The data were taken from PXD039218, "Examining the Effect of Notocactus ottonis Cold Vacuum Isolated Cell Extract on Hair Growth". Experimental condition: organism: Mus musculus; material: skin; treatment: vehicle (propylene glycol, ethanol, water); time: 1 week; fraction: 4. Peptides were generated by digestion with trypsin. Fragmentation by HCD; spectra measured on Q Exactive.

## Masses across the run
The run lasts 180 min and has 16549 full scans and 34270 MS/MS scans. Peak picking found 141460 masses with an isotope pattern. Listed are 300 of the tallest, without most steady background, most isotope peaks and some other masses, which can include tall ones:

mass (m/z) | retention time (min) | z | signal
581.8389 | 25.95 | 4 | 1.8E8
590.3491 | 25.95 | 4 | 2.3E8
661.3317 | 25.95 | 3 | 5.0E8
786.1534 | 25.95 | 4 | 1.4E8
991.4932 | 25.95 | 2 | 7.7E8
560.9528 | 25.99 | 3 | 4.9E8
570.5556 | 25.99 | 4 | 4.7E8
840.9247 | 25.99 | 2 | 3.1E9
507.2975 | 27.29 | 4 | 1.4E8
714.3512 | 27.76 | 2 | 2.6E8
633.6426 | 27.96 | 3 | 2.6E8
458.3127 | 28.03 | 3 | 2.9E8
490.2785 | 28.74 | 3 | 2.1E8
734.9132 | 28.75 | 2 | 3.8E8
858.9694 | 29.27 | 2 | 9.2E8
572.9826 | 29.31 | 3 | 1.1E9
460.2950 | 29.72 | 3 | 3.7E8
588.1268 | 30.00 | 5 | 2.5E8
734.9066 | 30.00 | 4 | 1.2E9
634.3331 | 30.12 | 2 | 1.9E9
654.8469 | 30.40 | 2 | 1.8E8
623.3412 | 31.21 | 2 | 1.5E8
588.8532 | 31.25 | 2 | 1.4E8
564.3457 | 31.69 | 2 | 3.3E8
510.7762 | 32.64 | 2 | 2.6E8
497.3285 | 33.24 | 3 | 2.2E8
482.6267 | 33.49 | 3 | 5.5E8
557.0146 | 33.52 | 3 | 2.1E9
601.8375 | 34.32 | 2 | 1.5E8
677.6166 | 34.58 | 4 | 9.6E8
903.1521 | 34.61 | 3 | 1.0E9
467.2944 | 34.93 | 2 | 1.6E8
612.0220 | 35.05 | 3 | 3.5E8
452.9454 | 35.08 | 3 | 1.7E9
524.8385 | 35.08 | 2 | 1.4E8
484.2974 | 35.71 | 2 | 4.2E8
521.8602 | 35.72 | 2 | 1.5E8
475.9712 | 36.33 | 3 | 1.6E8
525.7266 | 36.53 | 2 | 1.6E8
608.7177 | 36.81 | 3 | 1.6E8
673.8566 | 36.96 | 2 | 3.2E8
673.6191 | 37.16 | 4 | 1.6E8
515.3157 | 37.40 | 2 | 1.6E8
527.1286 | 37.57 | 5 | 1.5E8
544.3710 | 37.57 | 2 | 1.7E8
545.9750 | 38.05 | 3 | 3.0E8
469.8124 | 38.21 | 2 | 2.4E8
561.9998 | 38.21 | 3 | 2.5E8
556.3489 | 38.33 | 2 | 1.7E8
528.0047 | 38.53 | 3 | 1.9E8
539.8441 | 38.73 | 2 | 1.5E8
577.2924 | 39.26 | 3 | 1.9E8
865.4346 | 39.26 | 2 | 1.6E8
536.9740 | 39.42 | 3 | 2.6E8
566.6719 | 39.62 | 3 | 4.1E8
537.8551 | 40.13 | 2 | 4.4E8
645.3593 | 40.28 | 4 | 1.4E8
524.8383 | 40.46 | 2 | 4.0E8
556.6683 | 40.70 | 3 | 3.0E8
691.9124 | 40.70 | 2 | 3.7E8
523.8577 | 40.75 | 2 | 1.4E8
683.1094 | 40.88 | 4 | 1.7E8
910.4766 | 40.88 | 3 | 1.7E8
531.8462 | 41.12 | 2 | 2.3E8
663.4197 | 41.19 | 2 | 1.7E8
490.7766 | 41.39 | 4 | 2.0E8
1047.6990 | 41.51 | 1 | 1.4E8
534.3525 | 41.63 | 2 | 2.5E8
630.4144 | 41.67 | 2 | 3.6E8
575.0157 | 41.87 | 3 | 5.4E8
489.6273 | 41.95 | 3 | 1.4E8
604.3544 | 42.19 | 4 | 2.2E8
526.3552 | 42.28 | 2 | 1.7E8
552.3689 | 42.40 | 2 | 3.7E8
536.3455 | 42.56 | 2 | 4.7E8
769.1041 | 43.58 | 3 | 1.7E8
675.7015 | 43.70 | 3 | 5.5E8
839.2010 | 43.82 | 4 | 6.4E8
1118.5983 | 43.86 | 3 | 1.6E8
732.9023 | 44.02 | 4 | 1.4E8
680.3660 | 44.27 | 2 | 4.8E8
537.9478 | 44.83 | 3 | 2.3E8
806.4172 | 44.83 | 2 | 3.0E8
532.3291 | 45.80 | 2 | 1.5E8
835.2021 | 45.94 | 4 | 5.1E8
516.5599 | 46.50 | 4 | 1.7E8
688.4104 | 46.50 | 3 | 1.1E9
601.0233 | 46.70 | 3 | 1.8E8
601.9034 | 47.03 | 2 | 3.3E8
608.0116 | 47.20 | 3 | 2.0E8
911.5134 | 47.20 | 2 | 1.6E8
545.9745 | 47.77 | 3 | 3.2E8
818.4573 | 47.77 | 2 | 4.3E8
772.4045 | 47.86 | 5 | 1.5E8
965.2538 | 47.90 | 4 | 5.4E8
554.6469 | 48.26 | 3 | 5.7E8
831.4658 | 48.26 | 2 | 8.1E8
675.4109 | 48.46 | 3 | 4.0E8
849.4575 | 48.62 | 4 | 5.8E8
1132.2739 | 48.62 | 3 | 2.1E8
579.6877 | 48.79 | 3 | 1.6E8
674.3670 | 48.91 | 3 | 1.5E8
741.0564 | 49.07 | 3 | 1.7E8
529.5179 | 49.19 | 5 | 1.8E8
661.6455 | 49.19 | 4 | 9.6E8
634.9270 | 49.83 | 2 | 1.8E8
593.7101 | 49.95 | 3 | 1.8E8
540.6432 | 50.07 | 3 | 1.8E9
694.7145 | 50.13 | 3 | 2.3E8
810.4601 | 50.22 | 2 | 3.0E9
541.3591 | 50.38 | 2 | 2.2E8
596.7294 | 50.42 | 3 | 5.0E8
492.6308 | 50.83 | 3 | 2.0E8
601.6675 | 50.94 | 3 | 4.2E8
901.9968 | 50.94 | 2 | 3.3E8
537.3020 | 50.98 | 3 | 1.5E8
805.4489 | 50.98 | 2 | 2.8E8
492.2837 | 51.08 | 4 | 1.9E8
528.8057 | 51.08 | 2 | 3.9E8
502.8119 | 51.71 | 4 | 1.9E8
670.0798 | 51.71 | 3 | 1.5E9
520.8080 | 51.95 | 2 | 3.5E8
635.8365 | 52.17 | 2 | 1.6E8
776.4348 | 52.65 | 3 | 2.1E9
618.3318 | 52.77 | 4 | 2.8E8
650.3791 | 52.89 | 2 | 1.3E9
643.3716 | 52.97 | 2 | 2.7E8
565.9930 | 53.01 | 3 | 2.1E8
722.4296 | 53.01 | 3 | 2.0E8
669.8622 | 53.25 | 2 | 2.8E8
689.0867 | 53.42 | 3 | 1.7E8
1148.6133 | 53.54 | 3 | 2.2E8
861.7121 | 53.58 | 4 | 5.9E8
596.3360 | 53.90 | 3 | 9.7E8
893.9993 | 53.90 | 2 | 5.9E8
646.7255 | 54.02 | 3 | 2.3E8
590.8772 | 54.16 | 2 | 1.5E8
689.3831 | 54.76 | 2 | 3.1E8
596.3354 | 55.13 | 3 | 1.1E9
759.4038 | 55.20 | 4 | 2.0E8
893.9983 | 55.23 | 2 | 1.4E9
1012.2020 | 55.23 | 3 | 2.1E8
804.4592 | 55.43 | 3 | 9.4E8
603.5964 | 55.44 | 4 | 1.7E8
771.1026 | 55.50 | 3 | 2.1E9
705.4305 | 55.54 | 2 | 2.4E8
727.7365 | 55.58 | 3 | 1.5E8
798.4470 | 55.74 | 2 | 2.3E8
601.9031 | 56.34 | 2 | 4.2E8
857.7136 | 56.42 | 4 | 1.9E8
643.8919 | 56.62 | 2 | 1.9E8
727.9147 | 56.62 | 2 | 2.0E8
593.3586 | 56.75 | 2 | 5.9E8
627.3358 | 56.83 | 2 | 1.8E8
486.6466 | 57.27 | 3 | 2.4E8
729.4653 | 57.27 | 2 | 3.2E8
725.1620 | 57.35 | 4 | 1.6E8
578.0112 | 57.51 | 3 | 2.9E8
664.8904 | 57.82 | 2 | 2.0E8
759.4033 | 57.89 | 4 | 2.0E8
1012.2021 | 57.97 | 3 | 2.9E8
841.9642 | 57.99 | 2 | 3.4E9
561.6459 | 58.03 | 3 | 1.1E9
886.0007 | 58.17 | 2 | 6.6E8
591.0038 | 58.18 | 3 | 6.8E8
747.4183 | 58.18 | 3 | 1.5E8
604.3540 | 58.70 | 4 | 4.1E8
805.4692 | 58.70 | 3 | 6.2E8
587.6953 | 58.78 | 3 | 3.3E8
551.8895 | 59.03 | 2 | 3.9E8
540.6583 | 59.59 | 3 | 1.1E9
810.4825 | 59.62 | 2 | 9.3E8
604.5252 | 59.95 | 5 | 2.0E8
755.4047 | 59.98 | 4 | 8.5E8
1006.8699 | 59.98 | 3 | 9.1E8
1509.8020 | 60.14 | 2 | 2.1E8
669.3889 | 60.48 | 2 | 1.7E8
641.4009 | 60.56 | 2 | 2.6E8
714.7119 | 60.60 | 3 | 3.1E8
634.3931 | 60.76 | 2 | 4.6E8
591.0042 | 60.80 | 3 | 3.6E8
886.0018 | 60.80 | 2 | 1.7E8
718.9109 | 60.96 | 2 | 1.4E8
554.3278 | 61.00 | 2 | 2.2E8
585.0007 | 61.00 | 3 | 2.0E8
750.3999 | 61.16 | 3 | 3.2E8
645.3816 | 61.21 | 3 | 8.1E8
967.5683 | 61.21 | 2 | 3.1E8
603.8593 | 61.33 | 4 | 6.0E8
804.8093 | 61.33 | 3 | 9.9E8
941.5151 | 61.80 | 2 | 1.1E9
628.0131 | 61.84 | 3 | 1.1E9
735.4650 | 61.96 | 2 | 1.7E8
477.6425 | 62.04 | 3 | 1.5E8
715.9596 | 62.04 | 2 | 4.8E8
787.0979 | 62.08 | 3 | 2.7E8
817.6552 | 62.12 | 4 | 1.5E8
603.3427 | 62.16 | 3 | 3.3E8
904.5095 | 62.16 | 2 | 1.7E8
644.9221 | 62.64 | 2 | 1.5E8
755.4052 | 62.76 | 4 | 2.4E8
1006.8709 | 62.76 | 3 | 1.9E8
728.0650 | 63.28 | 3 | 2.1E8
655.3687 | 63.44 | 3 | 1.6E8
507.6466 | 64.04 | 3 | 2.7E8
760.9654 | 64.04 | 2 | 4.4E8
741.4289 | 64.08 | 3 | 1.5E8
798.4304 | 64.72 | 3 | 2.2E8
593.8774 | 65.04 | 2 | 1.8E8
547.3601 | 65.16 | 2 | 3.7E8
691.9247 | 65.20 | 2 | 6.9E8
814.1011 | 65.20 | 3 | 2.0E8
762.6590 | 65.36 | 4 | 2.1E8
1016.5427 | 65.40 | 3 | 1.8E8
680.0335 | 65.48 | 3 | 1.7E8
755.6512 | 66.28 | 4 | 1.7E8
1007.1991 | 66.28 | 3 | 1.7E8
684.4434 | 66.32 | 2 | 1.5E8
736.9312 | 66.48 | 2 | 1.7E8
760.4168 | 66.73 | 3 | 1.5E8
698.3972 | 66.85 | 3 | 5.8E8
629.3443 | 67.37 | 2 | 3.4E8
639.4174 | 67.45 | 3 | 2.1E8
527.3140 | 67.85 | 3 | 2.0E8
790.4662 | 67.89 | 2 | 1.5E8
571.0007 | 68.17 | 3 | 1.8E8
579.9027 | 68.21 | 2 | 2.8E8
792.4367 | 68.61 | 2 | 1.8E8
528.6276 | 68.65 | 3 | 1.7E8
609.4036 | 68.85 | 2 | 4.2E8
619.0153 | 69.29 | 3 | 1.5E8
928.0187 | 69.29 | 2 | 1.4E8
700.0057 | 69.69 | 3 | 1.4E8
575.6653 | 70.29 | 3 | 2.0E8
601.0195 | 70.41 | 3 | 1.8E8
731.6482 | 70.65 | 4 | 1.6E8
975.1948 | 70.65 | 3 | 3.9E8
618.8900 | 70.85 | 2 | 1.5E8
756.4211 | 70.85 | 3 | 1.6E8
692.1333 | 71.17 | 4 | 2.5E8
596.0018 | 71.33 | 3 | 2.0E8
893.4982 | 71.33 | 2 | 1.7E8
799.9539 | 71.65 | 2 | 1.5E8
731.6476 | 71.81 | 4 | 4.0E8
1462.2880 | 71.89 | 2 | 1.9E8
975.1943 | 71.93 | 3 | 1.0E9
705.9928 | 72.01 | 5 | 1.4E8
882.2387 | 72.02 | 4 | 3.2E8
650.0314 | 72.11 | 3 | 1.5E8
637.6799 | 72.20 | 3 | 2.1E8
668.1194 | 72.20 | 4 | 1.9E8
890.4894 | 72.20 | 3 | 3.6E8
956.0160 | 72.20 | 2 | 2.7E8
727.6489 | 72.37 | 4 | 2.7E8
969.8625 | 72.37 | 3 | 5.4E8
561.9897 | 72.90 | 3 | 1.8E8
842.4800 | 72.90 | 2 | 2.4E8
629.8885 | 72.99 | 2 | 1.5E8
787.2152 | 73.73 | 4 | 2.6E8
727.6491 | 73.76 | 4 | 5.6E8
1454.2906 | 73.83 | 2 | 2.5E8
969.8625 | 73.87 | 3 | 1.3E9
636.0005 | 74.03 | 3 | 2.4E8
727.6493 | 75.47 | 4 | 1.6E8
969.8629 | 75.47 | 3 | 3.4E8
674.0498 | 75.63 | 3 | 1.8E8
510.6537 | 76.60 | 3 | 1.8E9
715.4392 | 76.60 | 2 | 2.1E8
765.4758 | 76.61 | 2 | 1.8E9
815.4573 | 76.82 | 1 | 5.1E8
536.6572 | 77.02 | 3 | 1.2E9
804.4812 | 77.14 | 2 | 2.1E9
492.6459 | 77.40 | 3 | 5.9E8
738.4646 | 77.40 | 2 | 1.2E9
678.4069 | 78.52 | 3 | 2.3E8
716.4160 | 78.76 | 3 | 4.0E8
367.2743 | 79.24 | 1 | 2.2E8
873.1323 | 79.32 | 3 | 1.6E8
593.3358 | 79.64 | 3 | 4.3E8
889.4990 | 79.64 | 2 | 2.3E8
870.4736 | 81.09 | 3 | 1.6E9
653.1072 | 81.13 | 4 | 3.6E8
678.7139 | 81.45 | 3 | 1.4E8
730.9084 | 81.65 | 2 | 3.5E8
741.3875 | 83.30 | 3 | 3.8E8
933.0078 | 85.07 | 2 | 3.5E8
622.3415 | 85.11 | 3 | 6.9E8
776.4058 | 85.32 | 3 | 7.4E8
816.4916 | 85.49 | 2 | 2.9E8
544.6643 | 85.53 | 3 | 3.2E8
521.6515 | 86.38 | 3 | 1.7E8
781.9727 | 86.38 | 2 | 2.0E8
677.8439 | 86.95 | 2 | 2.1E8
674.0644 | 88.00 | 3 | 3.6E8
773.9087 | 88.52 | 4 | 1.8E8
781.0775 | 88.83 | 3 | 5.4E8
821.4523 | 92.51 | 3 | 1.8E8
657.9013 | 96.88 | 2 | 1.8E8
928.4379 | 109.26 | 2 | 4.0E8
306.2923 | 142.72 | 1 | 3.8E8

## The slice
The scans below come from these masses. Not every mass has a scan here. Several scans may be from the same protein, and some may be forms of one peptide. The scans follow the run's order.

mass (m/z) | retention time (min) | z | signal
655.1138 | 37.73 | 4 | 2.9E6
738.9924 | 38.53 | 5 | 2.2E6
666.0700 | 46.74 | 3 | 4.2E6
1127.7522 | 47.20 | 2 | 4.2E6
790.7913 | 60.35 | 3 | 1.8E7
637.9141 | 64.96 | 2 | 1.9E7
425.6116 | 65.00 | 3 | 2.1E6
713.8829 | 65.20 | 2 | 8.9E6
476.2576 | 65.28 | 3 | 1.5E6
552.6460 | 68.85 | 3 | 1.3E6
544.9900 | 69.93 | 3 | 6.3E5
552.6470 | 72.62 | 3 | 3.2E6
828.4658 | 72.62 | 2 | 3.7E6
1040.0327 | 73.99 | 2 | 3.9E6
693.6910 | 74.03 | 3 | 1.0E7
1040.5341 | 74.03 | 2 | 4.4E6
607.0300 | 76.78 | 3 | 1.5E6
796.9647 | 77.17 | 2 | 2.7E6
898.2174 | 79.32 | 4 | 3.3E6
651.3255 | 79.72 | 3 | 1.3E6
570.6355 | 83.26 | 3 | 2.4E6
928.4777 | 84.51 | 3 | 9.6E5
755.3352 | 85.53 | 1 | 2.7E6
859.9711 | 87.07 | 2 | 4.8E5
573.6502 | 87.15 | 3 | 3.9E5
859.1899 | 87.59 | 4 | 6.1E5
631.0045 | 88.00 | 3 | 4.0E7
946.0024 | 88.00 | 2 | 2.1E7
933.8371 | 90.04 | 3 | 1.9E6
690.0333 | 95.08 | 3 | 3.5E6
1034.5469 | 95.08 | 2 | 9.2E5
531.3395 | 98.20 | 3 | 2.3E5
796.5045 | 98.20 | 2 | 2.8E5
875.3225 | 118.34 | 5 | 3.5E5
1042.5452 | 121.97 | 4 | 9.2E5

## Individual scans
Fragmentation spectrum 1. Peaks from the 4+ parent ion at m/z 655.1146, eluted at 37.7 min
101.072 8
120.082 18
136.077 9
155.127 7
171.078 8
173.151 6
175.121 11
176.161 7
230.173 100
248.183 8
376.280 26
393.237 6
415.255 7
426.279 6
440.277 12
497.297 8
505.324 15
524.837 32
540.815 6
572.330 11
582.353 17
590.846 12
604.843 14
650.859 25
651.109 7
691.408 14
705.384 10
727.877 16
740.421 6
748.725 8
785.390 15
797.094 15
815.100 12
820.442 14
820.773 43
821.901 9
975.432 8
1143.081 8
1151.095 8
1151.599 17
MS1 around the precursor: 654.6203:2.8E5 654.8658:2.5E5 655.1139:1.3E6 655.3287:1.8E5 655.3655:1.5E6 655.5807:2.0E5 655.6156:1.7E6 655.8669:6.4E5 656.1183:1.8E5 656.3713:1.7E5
Rank 1: [TMT6plex]-YK[TMT6plex]ENSQMDDK[TMT6plex]WEK[TMT6plex]
Match confidence: firm, 99%
Annotation: 101.072 imm Q | 136.077 imm Y | 230.173 intact tag | 376.280 y1 | 393.237 b1 | 440.277 b3²⁺ | 497.297 b4²⁺ | 505.324 y2 | 524.837 y4²⁺ | 540.815 b5²⁺ | 582.353 y5²⁺ | 604.843 b6²⁺ | 650.859 parent-NH3⁴⁺ | 651.109 parent-NH3⁴⁺+i | 691.408 y3 | 705.384 y7²⁺ | 727.877 b8²⁺ | 785.390 b9²⁺

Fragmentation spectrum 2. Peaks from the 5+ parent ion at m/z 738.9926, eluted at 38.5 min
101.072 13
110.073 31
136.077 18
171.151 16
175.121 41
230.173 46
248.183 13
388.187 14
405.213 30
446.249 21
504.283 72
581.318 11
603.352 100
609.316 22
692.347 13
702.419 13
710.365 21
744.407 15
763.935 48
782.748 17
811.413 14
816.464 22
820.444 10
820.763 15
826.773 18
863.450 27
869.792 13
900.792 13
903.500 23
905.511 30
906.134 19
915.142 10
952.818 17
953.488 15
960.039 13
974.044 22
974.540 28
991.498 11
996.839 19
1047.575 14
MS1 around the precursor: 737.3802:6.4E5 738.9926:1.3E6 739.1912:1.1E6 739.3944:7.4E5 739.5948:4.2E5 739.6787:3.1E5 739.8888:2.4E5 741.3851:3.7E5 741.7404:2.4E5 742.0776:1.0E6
Rank 1: [TMT6plex]-ESYTTSGTLK[TMT6plex]PSVHFHDNQQASNVVVTER as its M+1 isotope
Match confidence: firm, 98%
Annotation: 101.072 imm Q | 110.073 imm H | 136.077 imm Y | 175.121 y1 | 230.173 intact tag | 388.187 y3-NH3 | 405.213 y3 | 446.249 b2 | 504.283 y4 | 581.318 a3 | 603.352 y5 | 609.316 b3 | 692.347 b4-H2O | 702.419 y6 | 710.365 b4 | 744.407 b16³⁺ | 763.935 b10²⁺ | 782.748 b17³⁺ | 811.413 b5 | 816.464 y7 | 820.763 b18³⁺ | 863.450 b19³⁺ | 903.500 y8 | 905.511 b13²⁺ | 906.134 b20³⁺ | 974.044 b14²⁺ | 974.540 y9 | 996.839 b23³⁺ | 1047.575 b15²⁺

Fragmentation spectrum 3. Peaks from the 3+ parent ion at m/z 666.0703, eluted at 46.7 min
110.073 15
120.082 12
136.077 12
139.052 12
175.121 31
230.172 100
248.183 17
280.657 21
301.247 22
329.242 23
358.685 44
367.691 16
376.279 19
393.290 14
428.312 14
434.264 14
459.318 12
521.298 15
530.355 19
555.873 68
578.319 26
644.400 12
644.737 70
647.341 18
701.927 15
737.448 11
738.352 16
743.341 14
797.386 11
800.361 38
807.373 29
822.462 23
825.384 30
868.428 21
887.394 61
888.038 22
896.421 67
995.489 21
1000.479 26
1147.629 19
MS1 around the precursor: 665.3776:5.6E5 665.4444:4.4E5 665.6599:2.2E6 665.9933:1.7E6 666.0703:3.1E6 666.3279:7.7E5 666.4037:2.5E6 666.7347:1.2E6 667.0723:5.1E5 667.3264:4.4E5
Rank 1: [TMT6plex]-VVK[TMT6plex]PLDYEAM[Oxidation]K[TMT6plex]
Match confidence: firm, 99%
Annotation: 136.077 imm Y | 230.172 intact tag | 301.247 a1 | 329.242 b1 | 376.279 y1 | 393.290 b3²⁺ | 428.312 b2 | 459.318 y2-CH4SO | 530.355 y3-CH4SO | 555.873 b6²⁺ | 644.737 parent-CH4SO³⁺ | 701.927 b8²⁺ | 737.448 b9²⁺ | 822.462 y5-CH4SO | 1147.629 y8-CH4SO
Probably mixed in: [TMT6plex]-GFSGC[Carbamidomethyl]SAVLSGGSSSSYR, 3+, precursor 665.66. Ions: 175.121 y1 | 434.264 b2 | 521.298 b3 | 578.319 b4 | 738.352 b5 | 743.341 y7 | 800.361 y8 | 825.384 b6 | 887.394 y9 | 896.421 b7 | 995.489 b8 | 1000.479 y10

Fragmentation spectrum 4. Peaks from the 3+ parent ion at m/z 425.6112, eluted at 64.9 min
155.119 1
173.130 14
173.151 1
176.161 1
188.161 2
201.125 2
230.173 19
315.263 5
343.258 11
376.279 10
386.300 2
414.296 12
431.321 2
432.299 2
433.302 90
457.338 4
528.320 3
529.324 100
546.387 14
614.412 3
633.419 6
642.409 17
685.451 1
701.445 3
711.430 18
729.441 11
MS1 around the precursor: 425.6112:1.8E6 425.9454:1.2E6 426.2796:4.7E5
Rank 1: [TMT6plex]-LADISLGK[TMT6plex]
Match confidence: firm, 99%
Annotation: 173.130 int. IS-CO | 201.125 int. IS | 230.173 intact tag | 315.263 a1 | 343.258 b1 | 376.279 y1 | 386.300 a2 | 414.296 b2 | 433.302 y2 | 529.324 b3 | 546.387 y3 | 614.412 a4 | 633.419 y4 | 642.409 b4 | 701.445 a5 | 711.430 b5-H2O | 729.441 b5

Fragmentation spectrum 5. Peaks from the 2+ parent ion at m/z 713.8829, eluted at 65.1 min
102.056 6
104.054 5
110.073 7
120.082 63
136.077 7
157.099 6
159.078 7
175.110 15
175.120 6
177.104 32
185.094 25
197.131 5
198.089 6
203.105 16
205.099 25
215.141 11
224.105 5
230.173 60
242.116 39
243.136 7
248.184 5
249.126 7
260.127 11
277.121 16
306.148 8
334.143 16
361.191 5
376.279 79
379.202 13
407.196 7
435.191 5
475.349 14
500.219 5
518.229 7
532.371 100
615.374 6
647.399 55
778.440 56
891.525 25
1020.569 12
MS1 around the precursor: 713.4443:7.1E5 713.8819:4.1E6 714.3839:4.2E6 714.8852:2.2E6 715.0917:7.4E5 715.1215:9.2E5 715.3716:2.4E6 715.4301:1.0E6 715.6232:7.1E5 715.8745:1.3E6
Rank 1: TTGFELMDGVK[TMT6plex]
Match confidence: firm, 99%
Annotation: 102.056 imm E | 104.054 imm M | 120.082 imm F | 157.099 int. GV | 159.078 int. TG | 175.110 a2 | 177.104 int. GF-CO | 185.094 b2-H2O | 203.105 b2 | 205.099 int. GF | 215.141 int. EL-CO | 230.173 intact tag | 242.116 b3-H2O | 243.136 int. EL | 249.126 int. FE-CO | 260.127 b3 | 277.121 int. FE | 306.148 int. TGF | 334.143 int. GFE | 376.279 y1 | 379.202 a4 | 407.196 b4 | 435.191 int. TGFE | 475.349 y2 | 518.229 b5-H2O | 532.371 y3 | 647.399 y4 | 778.440 y5 | 891.525 y6 | 1020.569 y7

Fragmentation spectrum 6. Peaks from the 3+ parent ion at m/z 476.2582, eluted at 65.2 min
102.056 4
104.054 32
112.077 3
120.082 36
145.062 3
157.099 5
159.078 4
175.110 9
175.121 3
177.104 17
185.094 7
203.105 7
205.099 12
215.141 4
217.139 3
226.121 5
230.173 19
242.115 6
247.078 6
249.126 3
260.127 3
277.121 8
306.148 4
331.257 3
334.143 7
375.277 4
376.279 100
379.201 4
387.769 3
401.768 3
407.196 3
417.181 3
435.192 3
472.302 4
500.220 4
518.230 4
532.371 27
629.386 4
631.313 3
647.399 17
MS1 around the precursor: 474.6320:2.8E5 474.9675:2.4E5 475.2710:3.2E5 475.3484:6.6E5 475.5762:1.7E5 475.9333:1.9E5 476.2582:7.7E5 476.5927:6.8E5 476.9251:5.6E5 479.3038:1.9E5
The same neutral mass as scan 5, at another charge and at about the same time. The peaks in common include scan 5's b2, b3, b4, y1, y3 and y4.
Rank 1: TTGFELMDGVK[TMT6plex]
Match confidence: firm, 99%
Annotation: 102.056 imm E | 104.054 imm M | 120.082 imm F | 157.099 int. GV | 159.078 int. TG | 175.110 a2 | 177.104 int. GF-CO | 185.094 b2-H2O | 203.105 b2 | 205.099 int. GF | 230.173 intact tag | 242.115 b3-H2O | 247.078 int. MD | 249.126 int. FE-CO | 260.127 b3 | 277.121 int. FE | 306.148 int. TGF | 334.143 int. GFE | 376.279 y1 | 379.201 a4 | 407.196 b4 | 435.192 int. TGFE | 518.230 b5-H2O | 532.371 y3 | 629.386 y4-H2O | 631.313 b6-H2O | 647.399 y4

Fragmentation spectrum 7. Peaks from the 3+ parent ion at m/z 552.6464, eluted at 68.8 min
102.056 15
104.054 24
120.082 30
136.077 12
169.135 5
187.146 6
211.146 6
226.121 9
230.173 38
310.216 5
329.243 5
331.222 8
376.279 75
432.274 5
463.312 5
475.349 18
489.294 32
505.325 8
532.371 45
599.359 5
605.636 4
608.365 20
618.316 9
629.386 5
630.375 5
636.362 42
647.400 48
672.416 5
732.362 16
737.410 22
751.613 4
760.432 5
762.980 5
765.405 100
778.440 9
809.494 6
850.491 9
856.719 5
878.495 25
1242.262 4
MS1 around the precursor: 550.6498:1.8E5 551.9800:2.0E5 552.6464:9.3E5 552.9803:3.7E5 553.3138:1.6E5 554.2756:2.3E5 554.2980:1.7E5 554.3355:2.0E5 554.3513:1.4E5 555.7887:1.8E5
Against scan 6, the neutral mass is about 229.16 Da heavier. Recurring here: scan 6's y1, y3 and y4. Moved by the same mass: that scan's b2 to 432.274, b3 to 489.294, b4 to 636.362.
Rank 1: [TMT6plex]-TTGFELMDGVK[TMT6plex]
Match confidence: firm, 99%
Annotation: 102.056 imm E | 104.054 imm M | 120.082 imm F | 230.173 intact tag | 331.222 b1 | 376.279 y1 | 432.274 b2 | 475.349 y2 | 489.294 b3 | 532.371 y3 | 608.365 a4 | 629.386 y4-H2O | 630.375 y4-NH3 | 636.362 b4 | 647.400 y4 | 737.410 a5 | 760.432 y5-H2O | 765.405 b5 | 778.440 y5 | 850.491 a6 | 878.495 b6

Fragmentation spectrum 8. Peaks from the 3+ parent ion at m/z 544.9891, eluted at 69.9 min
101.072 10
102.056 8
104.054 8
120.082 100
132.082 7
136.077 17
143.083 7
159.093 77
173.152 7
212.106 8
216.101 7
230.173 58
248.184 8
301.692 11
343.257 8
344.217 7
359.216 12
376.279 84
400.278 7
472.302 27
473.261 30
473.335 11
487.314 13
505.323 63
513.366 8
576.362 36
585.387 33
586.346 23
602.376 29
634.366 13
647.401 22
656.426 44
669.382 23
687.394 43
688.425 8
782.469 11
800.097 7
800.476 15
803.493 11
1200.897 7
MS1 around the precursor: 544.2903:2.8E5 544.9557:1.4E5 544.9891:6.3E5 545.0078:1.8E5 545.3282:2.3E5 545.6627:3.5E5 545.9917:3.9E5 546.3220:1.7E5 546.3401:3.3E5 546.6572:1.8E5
Rank 1: [TMT6plex]-NEITIWAAEK[TMT6plex]
Match confidence: firm, 99%
Annotation: 102.056 imm E | 143.083 int. AA | 159.093 imm W | 230.173 intact tag | 344.217 b1 | 376.279 y1 | 473.261 b2 | 487.314 y2-H2O | 505.323 y2 | 576.362 y3 | 586.346 b3 | 647.401 y4 | 669.382 b4-H2O | 687.394 b4 | 782.469 b5-H2O | 800.476 b5

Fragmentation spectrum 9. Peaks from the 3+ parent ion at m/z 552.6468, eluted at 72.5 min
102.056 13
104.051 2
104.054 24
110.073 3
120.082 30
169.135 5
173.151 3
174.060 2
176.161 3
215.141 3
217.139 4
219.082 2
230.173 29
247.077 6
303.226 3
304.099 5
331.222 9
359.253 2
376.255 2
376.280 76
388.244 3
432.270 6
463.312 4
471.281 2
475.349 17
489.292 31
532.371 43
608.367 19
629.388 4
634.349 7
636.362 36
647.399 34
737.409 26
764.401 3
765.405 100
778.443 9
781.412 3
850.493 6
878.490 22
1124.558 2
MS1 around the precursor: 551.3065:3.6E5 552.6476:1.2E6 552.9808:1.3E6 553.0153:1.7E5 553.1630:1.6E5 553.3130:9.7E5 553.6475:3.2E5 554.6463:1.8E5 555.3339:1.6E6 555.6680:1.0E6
Same precursor as scan 7, but 4 min later. The peaks in common include that scan's b4, b5, b6, y1, y2, y3, y4 and y5.
Rank 1: [TMT6plex]-TTGFELMDGVK[TMT6plex]
Match confidence: firm, 99%
Annotation: 102.056 imm E | 104.054 imm M | 120.082 imm F | 219.082 int. MD-CO | 230.173 intact tag | 247.077 int. MD | 303.226 a1 | 304.099 int. MDG | 331.222 b1 | 359.253 y1-NH3 | 376.280 y1 | 432.270 b2 | 471.281 b3-H2O | 475.349 y2 | 489.292 b3 | 532.371 y3 | 608.367 a4 | 629.388 y4-H2O | 636.362 b4 | 647.399 y4 | 737.409 a5 | 765.405 b5 | 778.443 y5 | 850.493 a6 | 878.490 b6 | 1124.558 b8

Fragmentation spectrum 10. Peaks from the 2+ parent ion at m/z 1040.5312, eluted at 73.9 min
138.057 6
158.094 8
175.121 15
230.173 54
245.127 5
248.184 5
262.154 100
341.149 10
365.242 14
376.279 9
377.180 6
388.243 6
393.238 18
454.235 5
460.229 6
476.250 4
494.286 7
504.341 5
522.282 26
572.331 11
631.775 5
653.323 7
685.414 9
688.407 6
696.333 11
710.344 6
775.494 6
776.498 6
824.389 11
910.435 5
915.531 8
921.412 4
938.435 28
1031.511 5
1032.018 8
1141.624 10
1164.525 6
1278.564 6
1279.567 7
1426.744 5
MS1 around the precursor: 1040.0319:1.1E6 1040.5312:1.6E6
Rank 1: [TMT6plex]-YEMGNNPENLLVVDSR as its M+1 isotope
Match confidence: firm, 99%
Annotation: 158.094 y1-NH3 | 175.121 y1 | 230.173 intact tag | 245.127 y2-NH3 | 262.154 y2 | 341.149 int. NPE | 365.242 a1 | 377.180 y3 | 393.238 b1 | 454.235 int. PENL | 476.250 y4 | 494.286 a2 | 522.282 b2 | 653.323 b3 | 688.407 y6 | 710.344 b4 | 824.389 b5 | 910.435 a6 | 915.531 y8 | 921.412 b6-NH3 | 938.435 b6 | 1031.511 parent-NH3²⁺ | 1032.018 parent-NH3²⁺+i | 1141.624 y10 | 1164.525 b8 | 1278.564 b9 | 1279.567 b9+i | 1426.744 y13

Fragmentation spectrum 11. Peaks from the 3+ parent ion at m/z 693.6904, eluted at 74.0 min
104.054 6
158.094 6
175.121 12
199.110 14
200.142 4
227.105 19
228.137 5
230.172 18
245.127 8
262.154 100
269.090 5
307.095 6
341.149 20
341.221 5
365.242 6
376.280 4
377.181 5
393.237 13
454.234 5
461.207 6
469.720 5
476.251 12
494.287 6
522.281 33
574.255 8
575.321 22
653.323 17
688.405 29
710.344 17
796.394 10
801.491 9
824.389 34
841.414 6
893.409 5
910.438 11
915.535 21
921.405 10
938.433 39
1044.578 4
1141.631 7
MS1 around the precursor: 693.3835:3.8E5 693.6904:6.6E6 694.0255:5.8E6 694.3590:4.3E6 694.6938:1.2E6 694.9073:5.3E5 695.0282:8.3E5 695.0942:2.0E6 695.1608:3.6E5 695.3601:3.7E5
Rank 1: [TMT6plex]-YEMGNNPENLLVVDSR
Match confidence: firm, 99%
Annotation: 104.054 imm M | 158.094 y1-NH3 | 175.121 y1 | 199.110 int. PE-CO | 200.142 int. NL-CO | 227.105 int. PE | 228.137 int. NL | 230.172 intact tag | 245.127 y2-NH3 | 262.154 y2 | 341.149 int. NPE | 341.221 int. NLL | 365.242 a1 | 377.181 y3 | 393.237 b1 | 454.234 int. PENL | 476.251 y4 | 494.287 a2 | 522.281 b2 | 575.321 y5 | 653.323 b3 | 688.405 y6 | 710.344 b4 | 796.394 a5 | 801.491 y7 | 824.389 b5 | 910.438 a6 | 915.535 y8 | 921.405 b6-NH3 | 938.433 b6 | 1044.578 y9 | 1141.631 y10

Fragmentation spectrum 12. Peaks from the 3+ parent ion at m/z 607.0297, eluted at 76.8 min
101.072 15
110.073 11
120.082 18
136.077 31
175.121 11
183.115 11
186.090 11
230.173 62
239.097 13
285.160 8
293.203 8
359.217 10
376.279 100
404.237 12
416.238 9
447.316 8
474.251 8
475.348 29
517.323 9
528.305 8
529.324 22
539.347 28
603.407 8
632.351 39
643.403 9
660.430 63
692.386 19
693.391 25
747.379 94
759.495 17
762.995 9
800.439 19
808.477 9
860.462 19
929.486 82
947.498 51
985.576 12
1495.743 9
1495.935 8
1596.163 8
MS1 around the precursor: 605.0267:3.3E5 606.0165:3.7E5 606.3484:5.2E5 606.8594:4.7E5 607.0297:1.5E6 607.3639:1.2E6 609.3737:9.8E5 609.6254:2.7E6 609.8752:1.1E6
Rank 1: [TMT6plex]-SSLDDLSIVGQVK[TMT6plex]
Match confidence: firm, 99%
Annotation: 101.072 imm Q | 186.090 int. GQ | 230.173 intact tag | 285.160 int. VGQ | 376.279 y1 | 404.237 b2 | 475.348 y2 | 517.323 b3 | 603.407 y3 | 632.351 b4 | 643.403 y4-NH3 | 660.430 y4 | 747.379 b5 | 759.495 y5 | 860.462 b6 | 929.486 b7-H2O | 947.498 b7

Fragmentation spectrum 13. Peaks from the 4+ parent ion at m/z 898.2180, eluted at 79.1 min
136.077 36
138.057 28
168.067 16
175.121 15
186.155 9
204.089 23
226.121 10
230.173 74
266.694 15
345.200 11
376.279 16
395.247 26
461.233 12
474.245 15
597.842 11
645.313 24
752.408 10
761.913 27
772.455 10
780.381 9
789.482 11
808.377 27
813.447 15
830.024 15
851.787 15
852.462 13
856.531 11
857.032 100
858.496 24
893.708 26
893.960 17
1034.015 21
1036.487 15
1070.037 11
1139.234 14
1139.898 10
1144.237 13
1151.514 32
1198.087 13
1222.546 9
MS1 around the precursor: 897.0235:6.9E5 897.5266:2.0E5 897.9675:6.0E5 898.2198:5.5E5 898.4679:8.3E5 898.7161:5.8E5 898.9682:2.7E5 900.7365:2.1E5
Rank 1: [TMT6plex]-DEGNYLDDALMK[TMT6plex]QDAQELYEAGEK[TMT6plex]R as its M+1 isotope
Match confidence: firm, 99%
Annotation: 136.077 imm Y | 175.121 y1 | 230.173 intact tag | 266.694 y2²⁺ | 345.200 b1 | 395.247 y5²⁺ | 474.245 b2 | 597.842 y8²⁺ | 645.313 b4 | 761.913 y11²⁺ | 772.455 y5-NH3 | 780.381 a5 | 789.482 y5 | 808.377 b5 | 813.447 y17³⁺ | 851.787 y18³⁺ | 893.708 parent-NH3⁴⁺ | 893.960 parent-NH3⁴⁺+i | 1034.015 b14²⁺ | 1036.487 b7 | 1151.514 b8 | 1198.087 b17²⁺ | 1222.546 b9

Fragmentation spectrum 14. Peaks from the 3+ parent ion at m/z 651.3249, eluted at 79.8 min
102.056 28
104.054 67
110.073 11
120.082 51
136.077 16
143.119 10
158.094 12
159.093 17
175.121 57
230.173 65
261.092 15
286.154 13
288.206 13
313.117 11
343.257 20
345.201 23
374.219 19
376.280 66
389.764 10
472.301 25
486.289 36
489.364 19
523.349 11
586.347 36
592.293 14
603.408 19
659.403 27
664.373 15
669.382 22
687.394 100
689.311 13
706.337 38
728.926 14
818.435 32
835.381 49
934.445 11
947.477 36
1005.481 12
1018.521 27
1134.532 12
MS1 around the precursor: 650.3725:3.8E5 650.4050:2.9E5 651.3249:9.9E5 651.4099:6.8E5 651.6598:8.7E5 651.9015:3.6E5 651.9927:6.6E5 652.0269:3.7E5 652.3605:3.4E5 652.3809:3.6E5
Rank 1: [TMT6plex]-LENTMEAVENSMAQR
Match confidence: firm, 99%
Annotation: 102.056 imm E | 104.054 imm M | 158.094 y1-NH3 | 175.121 y1 | 230.173 intact tag | 261.092 int. ME | 286.154 y2-NH3 | 343.257 b1 | 374.219 y3 | 472.301 b2 | 586.347 b3 | 592.293 y5 | 659.403 a4 | 669.382 b4-H2O | 687.394 b4 | 689.311 y6-NH3 | 706.337 y6 | 818.435 b5 | 835.381 y7 | 934.445 y8 | 947.477 b6 | 1005.481 y9 | 1018.521 b7 | 1134.532 y10

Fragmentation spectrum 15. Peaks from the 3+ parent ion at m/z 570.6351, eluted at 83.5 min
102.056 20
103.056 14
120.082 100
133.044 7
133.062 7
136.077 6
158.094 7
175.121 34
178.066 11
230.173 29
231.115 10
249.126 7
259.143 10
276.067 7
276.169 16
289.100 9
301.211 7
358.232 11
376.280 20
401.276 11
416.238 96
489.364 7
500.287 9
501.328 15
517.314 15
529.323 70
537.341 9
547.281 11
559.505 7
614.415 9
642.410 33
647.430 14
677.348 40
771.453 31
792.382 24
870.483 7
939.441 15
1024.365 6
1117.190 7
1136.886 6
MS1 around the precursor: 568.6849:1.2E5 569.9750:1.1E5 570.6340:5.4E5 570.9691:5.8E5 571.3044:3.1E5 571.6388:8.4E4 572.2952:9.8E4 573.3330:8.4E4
Rank 1: [TMT6plex]-ADLLEFDC[Carbamidomethyl]QLTR
Match confidence: firm, 99%
Annotation: 102.056 imm E | 120.082 imm F | 133.044 imm C(cam) | 158.094 y1-NH3 | 175.121 y1 | 230.173 intact tag | 259.143 y2-NH3 | 276.067 int. DC[Carbamidomethyl] | 276.169 y2 | 289.100 int. C[Carbamidomethyl]Q | 301.211 b1 | 416.238 b2 | 500.287 y4-NH3 | 501.328 a3 | 517.314 y4 | 529.323 b3 | 614.415 a4 | 642.410 b4 | 677.348 y5 | 771.453 b5 | 792.382 y6 | 939.441 y7

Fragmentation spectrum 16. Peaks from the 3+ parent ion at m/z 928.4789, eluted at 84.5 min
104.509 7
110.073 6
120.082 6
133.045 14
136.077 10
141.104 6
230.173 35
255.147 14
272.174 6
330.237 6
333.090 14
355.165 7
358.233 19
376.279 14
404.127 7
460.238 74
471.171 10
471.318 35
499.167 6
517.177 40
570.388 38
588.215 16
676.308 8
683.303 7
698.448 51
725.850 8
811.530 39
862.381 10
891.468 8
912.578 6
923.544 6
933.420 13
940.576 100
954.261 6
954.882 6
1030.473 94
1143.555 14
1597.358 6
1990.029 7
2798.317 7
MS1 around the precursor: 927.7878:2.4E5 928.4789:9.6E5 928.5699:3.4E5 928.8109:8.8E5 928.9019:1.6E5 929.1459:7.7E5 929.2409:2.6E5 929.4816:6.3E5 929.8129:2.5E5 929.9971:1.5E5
Rank 1: [TMT6plex]-QLVQLEPSC[Carbamidomethyl]GDALLPAGETDGMPR
Match confidence: firm, 99%
Annotation: 133.045 imm C(cam) | 230.173 intact tag | 255.147 y2-NH3 | 272.174 y2 | 330.237 a1 | 333.090 int. C[Carbamidomethyl]GD | 355.165 int. PAGE | 358.233 b1 | 404.127 int. C[Carbamidomethyl]GDA | 460.238 y4 | 471.318 b2 | 517.177 int. PSC[Carbamidomethyl]GD | 570.388 b3 | 588.215 int. PSC[Carbamidomethyl]GDA | 698.448 b4 | 811.530 b5 | 862.381 y8 | 912.578 a6 | 923.544 b6-NH3 | 933.420 y9 | 940.576 b6 | 1030.473 y10 | 1143.555 y11

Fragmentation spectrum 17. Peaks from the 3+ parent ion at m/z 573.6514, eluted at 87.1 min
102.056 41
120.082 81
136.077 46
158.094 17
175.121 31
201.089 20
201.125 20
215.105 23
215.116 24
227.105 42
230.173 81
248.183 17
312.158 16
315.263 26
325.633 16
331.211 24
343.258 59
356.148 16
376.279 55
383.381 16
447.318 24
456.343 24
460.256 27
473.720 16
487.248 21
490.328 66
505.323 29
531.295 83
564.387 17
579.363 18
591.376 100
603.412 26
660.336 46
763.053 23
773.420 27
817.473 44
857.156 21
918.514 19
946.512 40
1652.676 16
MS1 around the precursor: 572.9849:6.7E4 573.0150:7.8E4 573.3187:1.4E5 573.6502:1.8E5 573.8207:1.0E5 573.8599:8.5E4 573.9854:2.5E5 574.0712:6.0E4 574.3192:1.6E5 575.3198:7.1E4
Rank 1: [TMT6plex]-IFTPEELEAEVGR
Match confidence: firm, 99%
Annotation: 102.056 imm E | 120.082 imm F | 158.094 y1-NH3 | 175.121 y1 | 201.089 int. EA | 215.116 y2-NH3 | 227.105 int. PE | 230.173 intact tag | 315.263 a1 | 331.211 y3 | 343.258 b1 | 356.148 int. PEE | 460.256 y4 | 490.328 b2 | 531.295 y5 | 591.376 b3 | 660.336 y6 | 773.420 y7 | 817.473 b5 | 946.512 b6

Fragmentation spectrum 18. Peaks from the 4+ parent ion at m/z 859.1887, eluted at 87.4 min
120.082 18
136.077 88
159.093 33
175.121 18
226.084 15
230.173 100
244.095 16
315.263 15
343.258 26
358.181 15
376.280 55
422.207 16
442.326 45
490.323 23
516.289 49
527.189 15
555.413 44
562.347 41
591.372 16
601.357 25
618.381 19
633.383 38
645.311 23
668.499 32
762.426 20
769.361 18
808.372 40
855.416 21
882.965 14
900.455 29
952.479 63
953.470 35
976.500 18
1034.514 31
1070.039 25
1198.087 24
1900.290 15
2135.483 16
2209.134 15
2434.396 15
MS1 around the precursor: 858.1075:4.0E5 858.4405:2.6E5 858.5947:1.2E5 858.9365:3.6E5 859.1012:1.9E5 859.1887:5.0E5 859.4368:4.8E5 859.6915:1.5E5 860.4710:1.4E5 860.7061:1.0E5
Rank 1: [TMT6plex]-DEGNYLDDALMK[TMT6plex]QDAQELYEAGEK[TMT6plex] as its M+1 isotope
Match confidence: fair, 70%
Could also be: [TMT6plex]-DEGNYLDDALMK[TMT6plex]Q[Deamidated]DAQELYEAGEK[TMT6plex] (speculative, 15%); another sequence or form (speculative, 15%)
The extra dalton could be deamidation or an isotope peak.
Annotation for the first candidate: 136.077 imm Y | 230.173 intact tag | 376.280 y1 | 562.347 y3 | 601.357 int. K[TMT6plex]QD | 633.383 y4 | 645.311 b4 | 762.426 y5 | 808.372 b5 | 976.500 b13²⁺ | 1198.087 b17²⁺

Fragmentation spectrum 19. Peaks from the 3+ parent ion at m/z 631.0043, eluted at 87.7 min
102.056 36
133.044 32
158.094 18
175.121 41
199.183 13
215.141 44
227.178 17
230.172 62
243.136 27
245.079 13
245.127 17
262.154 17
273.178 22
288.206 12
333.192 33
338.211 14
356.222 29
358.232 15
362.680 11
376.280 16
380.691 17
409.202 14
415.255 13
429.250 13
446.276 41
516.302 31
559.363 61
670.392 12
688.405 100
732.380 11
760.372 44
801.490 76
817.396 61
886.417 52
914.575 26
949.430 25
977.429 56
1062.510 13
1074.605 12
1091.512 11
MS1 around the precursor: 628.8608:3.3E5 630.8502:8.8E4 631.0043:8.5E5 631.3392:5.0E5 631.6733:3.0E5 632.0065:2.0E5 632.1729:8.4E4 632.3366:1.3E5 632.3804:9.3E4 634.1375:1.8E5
Rank 1: [TMT6plex]-GAGTDEGC[Carbamidomethyl]LIEILASR
Match confidence: firm, 99%
Annotation: 102.056 imm E | 133.044 imm C(cam) | 158.094 y1-NH3 | 175.121 y1 | 199.183 int. LI-CO | 215.141 int. IE-CO | 227.178 int. LI | 230.172 intact tag | 243.136 int. IE | 245.079 int. DE | 245.127 y2-NH3 | 262.154 y2 | 333.192 y3 | 338.211 int. LIE-H2O | 356.222 int. LIE | 358.232 b2 | 415.255 b3 | 429.250 y4-NH3 | 446.276 y4 | 516.302 b4 | 559.363 y5 | 670.392 y6-H2O | 688.405 y6 | 732.380 a6 | 760.372 b6 | 801.490 y7 | 817.396 b7 | 914.575 y8 | 949.430 a8 | 977.429 b8 | 1074.605 y9

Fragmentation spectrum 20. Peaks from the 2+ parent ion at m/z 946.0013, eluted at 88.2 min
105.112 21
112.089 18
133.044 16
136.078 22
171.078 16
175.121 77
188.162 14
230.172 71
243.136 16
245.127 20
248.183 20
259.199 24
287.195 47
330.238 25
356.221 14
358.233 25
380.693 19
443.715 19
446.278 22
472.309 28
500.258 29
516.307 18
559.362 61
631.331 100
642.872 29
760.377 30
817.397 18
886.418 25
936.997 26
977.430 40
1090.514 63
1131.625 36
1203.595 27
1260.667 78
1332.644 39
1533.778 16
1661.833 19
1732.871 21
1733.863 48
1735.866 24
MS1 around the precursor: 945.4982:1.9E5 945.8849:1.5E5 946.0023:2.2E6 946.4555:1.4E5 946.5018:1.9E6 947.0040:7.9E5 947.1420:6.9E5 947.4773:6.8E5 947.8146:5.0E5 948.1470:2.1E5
Same neutral mass as scan 19, at another charge. Shared peaks include scan 19's b2, b4, b6, b7, b8, y1, y4 and y5.
Rank 1: [TMT6plex]-GAGTDEGC[Carbamidomethyl]LIEILASR
Match confidence: firm, 99%
Annotation: 112.089 imm R-NH3 | 133.044 imm C(cam) | 175.121 y1 | 230.172 intact tag | 243.136 int. IE | 245.127 y2-NH3 | 259.199 a1 | 287.195 b1 | 330.238 a2 | 356.221 int. LIE | 358.233 b2 | 446.278 y4 | 516.307 b4 | 559.362 y5 | 631.331 b5 | 760.377 b6 | 817.397 b7 | 936.997 parent-H2O²⁺ | 977.430 b8 | 1090.514 b9 | 1131.625 y10 | 1203.595 b10 | 1260.667 y11 | 1332.644 b11 | 1533.778 y14

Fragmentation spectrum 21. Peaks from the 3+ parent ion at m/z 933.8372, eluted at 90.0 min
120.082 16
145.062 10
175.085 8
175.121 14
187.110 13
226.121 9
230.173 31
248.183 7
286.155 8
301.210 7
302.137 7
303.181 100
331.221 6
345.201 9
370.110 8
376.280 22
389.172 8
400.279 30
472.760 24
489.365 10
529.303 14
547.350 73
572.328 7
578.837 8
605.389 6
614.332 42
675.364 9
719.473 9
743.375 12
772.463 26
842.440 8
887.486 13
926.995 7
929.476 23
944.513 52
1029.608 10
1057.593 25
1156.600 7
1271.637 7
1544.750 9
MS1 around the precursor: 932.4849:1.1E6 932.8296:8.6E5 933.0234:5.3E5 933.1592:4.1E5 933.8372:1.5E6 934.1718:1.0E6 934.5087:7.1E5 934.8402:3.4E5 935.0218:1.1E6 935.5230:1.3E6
Rank 1: [TMT6plex]-AVFPQN[Deamidated]GLVVSSVDVQSVEPVDQR
Match confidence: firm, 99%
Annotation: 120.082 imm F | 175.121 y1 | 187.110 int. VS | 226.121 int. PQ | 230.173 intact tag | 286.155 y2-NH3 | 301.210 b1 | 302.137 int. SVD | 303.181 y2 | 389.172 int. SSVD | 400.279 b2 | 547.350 b3 | 614.332 y5 | 743.375 y6 | 772.463 b5 | 842.440 y7 | 887.486 b6 | 929.476 y8 | 944.513 b7 | 1029.608 a8 | 1057.593 b8 | 1156.600 y10 | 1271.637 y11

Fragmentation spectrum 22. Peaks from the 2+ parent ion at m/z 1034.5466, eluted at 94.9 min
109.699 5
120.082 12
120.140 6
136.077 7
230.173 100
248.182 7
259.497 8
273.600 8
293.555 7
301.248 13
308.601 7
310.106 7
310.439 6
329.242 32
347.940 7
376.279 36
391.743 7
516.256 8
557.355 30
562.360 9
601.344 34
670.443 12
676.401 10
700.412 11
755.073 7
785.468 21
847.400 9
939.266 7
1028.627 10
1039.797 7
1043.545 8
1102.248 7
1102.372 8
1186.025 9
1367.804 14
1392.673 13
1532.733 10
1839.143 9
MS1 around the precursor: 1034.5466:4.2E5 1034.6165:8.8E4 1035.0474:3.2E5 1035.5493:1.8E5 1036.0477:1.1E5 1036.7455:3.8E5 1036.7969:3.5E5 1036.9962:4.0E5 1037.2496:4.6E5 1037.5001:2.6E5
Rank 1: [TMT6plex]-VIDLDEEFSDNWK[TMT6plex]
Match confidence: firm, 99%
Annotation: 120.082 imm F | 230.173 intact tag | 301.248 a1 | 329.242 b1 | 376.279 y1 | 557.355 b3 | 562.360 y2 | 670.443 b4 | 676.401 y3 | 785.468 b5 | 1043.545 b7 | 1392.673 b10

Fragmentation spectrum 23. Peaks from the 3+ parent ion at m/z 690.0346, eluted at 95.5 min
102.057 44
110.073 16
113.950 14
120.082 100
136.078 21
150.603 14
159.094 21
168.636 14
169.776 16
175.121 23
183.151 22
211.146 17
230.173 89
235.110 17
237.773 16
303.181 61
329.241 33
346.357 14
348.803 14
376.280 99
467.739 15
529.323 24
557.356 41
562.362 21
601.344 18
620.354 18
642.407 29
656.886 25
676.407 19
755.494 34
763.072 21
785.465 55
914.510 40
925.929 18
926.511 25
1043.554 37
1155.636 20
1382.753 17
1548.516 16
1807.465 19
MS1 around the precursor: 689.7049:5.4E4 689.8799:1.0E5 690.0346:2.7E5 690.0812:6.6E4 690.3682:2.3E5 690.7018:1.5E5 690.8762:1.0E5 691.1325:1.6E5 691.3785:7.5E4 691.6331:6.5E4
The same neutral mass as scan 22, at another charge. Shared peaks include that scan's b1, b3, b5, b7, y1, y2 and y3.
Rank 1: [TMT6plex]-VIDLDEEFSDNWK[TMT6plex]
Match confidence: firm, 99%
Annotation: 102.057 imm E | 120.082 imm F | 159.094 imm W | 230.173 intact tag | 329.241 b1 | 376.280 y1 | 557.356 b3 | 562.362 y2 | 676.407 y3 | 785.465 b5 | 914.510 b6 | 1043.554 b7

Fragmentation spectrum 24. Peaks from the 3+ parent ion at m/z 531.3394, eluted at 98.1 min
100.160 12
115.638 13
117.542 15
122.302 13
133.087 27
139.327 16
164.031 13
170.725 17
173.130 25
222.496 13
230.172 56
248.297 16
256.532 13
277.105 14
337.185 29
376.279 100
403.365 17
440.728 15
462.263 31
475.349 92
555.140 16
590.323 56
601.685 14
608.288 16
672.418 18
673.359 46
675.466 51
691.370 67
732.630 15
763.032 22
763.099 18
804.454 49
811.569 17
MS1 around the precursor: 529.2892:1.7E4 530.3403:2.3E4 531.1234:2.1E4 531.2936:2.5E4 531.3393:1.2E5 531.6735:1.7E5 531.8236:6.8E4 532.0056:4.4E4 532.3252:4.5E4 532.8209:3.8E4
Rank 1: [TMT6plex]-TMQTLLSLVK[TMT6plex]
Match confidence: firm, 99%
Annotation: 230.172 intact tag | 376.279 y1 | 462.263 b2 | 475.349 y2 | 590.323 b3 | 673.359 b4-H2O | 675.466 y4 | 691.370 b4 | 804.454 b5

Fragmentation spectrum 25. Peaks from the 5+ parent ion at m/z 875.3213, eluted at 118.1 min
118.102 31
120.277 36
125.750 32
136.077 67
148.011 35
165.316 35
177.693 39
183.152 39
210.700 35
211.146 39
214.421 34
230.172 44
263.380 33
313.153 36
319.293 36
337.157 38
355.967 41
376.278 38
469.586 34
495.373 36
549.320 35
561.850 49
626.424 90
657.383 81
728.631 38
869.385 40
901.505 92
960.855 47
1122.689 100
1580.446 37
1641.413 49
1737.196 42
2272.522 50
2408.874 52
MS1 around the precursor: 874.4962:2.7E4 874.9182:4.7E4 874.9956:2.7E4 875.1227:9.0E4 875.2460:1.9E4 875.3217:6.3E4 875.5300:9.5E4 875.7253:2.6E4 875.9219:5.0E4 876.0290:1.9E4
Rank 1: [TMT6plex]-LAQDPFPLYPGELLEK[TMT6plex]DITPLQVVLPNTALHLK[TMT6plex] as its M+2 isotope
Match confidence: tentative, 55%
Could also be: another sequence or form (tentative, 45%)
Annotation: 136.077 imm Y | 230.172 intact tag | 313.153 int. PNT | 376.278 y1 | 561.850 y8²⁺ | 626.424 y3 | 657.383 b4 | 901.505 b6 | 1122.689 y8

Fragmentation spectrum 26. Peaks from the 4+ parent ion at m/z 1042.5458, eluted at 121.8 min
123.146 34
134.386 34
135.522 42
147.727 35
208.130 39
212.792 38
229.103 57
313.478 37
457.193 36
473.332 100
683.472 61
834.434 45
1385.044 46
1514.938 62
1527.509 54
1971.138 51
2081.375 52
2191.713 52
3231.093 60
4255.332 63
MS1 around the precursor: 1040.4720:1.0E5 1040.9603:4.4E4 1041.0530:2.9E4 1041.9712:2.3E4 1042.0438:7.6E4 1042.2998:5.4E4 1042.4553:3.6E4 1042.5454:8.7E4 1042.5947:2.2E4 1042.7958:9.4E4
Rank 1: [TMT6plex]-GGGGGFTAPVGGPDGIVPMPMPMPMPSPNAPFAYPLPK[TMT6plex] as its M+2 isotope
Match confidence: tentative, 55%
Could also be: [TMT6plex]-GGGGGFTAPVGGPDGIVPMPMPMPMPSPN[Deamidated]APFAYPLPK[TMT6plex] as its M+1 isotope (speculative, 5%); another sequence or form (tentative, 40%)
The extra dalton could be deamidation or an isotope peak.
Annotation for the first candidate: 457.193 int. PMPM | 473.332 y2 | 683.472 y4 | 834.434 b8

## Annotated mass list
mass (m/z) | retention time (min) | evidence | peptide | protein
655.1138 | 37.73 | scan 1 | [TMT6plex]-YK[TMT6plex]ENSQMDDK[TMT6plex]WEK[TMT6plex] | Vps35
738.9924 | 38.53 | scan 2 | [TMT6plex]-ESYTTSGTLK[TMT6plex]PSVHFHDNQQASNVVVTER as its M+1 isotope | Dsg1a (or a close relative)
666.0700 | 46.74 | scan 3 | [TMT6plex]-VVK[TMT6plex]PLDYEAM[Oxidation]K[TMT6plex] | Dsg1a (or a close relative)
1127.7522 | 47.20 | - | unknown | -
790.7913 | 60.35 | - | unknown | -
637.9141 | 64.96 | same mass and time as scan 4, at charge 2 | [TMT6plex]-LADISLGK[TMT6plex] | Dsg1a (or a close relative)
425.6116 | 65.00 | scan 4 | [TMT6plex]-LADISLGK[TMT6plex] | Dsg1a (or a close relative)
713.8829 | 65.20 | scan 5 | TTGFELMDGVK[TMT6plex] | Dsg1a (or a close relative)
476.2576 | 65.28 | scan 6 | TTGFELMDGVK[TMT6plex] | Dsg1a (or a close relative)
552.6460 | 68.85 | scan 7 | [TMT6plex]-TTGFELMDGVK[TMT6plex] | Dsg1a (or a close relative)
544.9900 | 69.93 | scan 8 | [TMT6plex]-NEITIWAAEK[TMT6plex] | Gdpd3
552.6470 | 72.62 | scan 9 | [TMT6plex]-TTGFELMDGVK[TMT6plex] | Dsg1a (or a close relative)
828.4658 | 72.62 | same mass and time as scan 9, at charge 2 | [TMT6plex]-TTGFELMDGVK[TMT6plex] | Dsg1a (or a close relative)
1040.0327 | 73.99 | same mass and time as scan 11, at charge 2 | [TMT6plex]-YEMGNNPENLLVVDSR | Dsg1a (or a close relative)
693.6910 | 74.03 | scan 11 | [TMT6plex]-YEMGNNPENLLVVDSR | Dsg1a (or a close relative)
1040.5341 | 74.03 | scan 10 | [TMT6plex]-YEMGNNPENLLVVDSR as its M+1 isotope | Dsg1a (or a close relative)
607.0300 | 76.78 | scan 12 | [TMT6plex]-SSLDDLSIVGQVK[TMT6plex] | Abhd6
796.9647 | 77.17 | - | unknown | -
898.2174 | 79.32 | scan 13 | [TMT6plex]-DEGNYLDDALMK[TMT6plex]QDAQELYEAGEK[TMT6plex]R as its M+1 isotope | Anxa4
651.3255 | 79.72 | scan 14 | [TMT6plex]-LENTMEAVENSMAQR | Gdpd3
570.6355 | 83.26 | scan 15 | [TMT6plex]-ADLLEFDC[Carbamidomethyl]QLTR | Gdpd3
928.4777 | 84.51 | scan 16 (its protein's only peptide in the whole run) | [TMT6plex]-QLVQLEPSC[Carbamidomethyl]GDALLPAGETDGMPR | Tacc2 (rests on one peptide)
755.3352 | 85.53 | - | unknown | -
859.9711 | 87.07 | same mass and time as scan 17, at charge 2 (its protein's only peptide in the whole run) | [TMT6plex]-IFTPEELEAEVGR | Hspa13 (rests on one peptide)
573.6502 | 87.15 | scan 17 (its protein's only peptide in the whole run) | [TMT6plex]-IFTPEELEAEVGR | Hspa13 (rests on one peptide)
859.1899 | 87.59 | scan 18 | [TMT6plex]-DEGNYLDDALMK[TMT6plex]QDAQELYEAGEK[TMT6plex] as its M+1 isotope (uncertain) | Anxa4
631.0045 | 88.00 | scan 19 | [TMT6plex]-GAGTDEGC[Carbamidomethyl]LIEILASR | Anxa4
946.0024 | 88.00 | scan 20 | [TMT6plex]-GAGTDEGC[Carbamidomethyl]LIEILASR | Anxa4
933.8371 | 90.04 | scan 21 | [TMT6plex]-AVFPQN[Deamidated]GLVVSSVDVQSVEPVDQR | Mvp
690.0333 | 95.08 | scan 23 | [TMT6plex]-VIDLDEEFSDNWK[TMT6plex] | Dsg1a (or a close relative)
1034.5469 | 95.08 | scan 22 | [TMT6plex]-VIDLDEEFSDNWK[TMT6plex] | Dsg1a (or a close relative)
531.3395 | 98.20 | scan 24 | [TMT6plex]-TMQTLLSLVK[TMT6plex] | Hprt1
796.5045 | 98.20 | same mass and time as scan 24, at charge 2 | [TMT6plex]-TMQTLLSLVK[TMT6plex] | Hprt1
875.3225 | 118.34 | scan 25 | [TMT6plex]-LAQDPFPLYPGELLEK[TMT6plex]DITPLQVVLPNTALHLK[TMT6plex] as its M+2 isotope (uncertain) | Mvp, if the peptide is right
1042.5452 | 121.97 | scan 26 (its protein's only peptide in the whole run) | [TMT6plex]-GGGGGFTAPVGGPDGIVPMPMPMPMPSPNAPFAYPLPK[TMT6plex] as its M+2 isotope (uncertain) | Ist1, if the peptide is right (rests on one peptide)

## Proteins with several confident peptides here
- Scans 2, 3, 4, 5, 6, 7, 9, 10, 11, 22 and 23: 6 peptides of Desmoglein-1-alpha (Dsg1a, Q61495, Mus musculus). These scans cover residues 292-304, 333-343, 423-438, 669-679, 776-783 and 858-886 of its 1057 residues. Each could also come from a close relative.
- Scans 8, 14 and 15: 3 peptides of Lysophospholipase D GDPD3 (Gdpd3, Q99LY2, Mus musculus). These scans cover residues 52-78 and 172-181 of its 330 residues.
- Scans 13, 18, 19 and 20: 3 peptides of Annexin A4 (Anxa4, P97429, Mus musculus). These scans cover residues 101-116 and 161-185 of its 319 residues.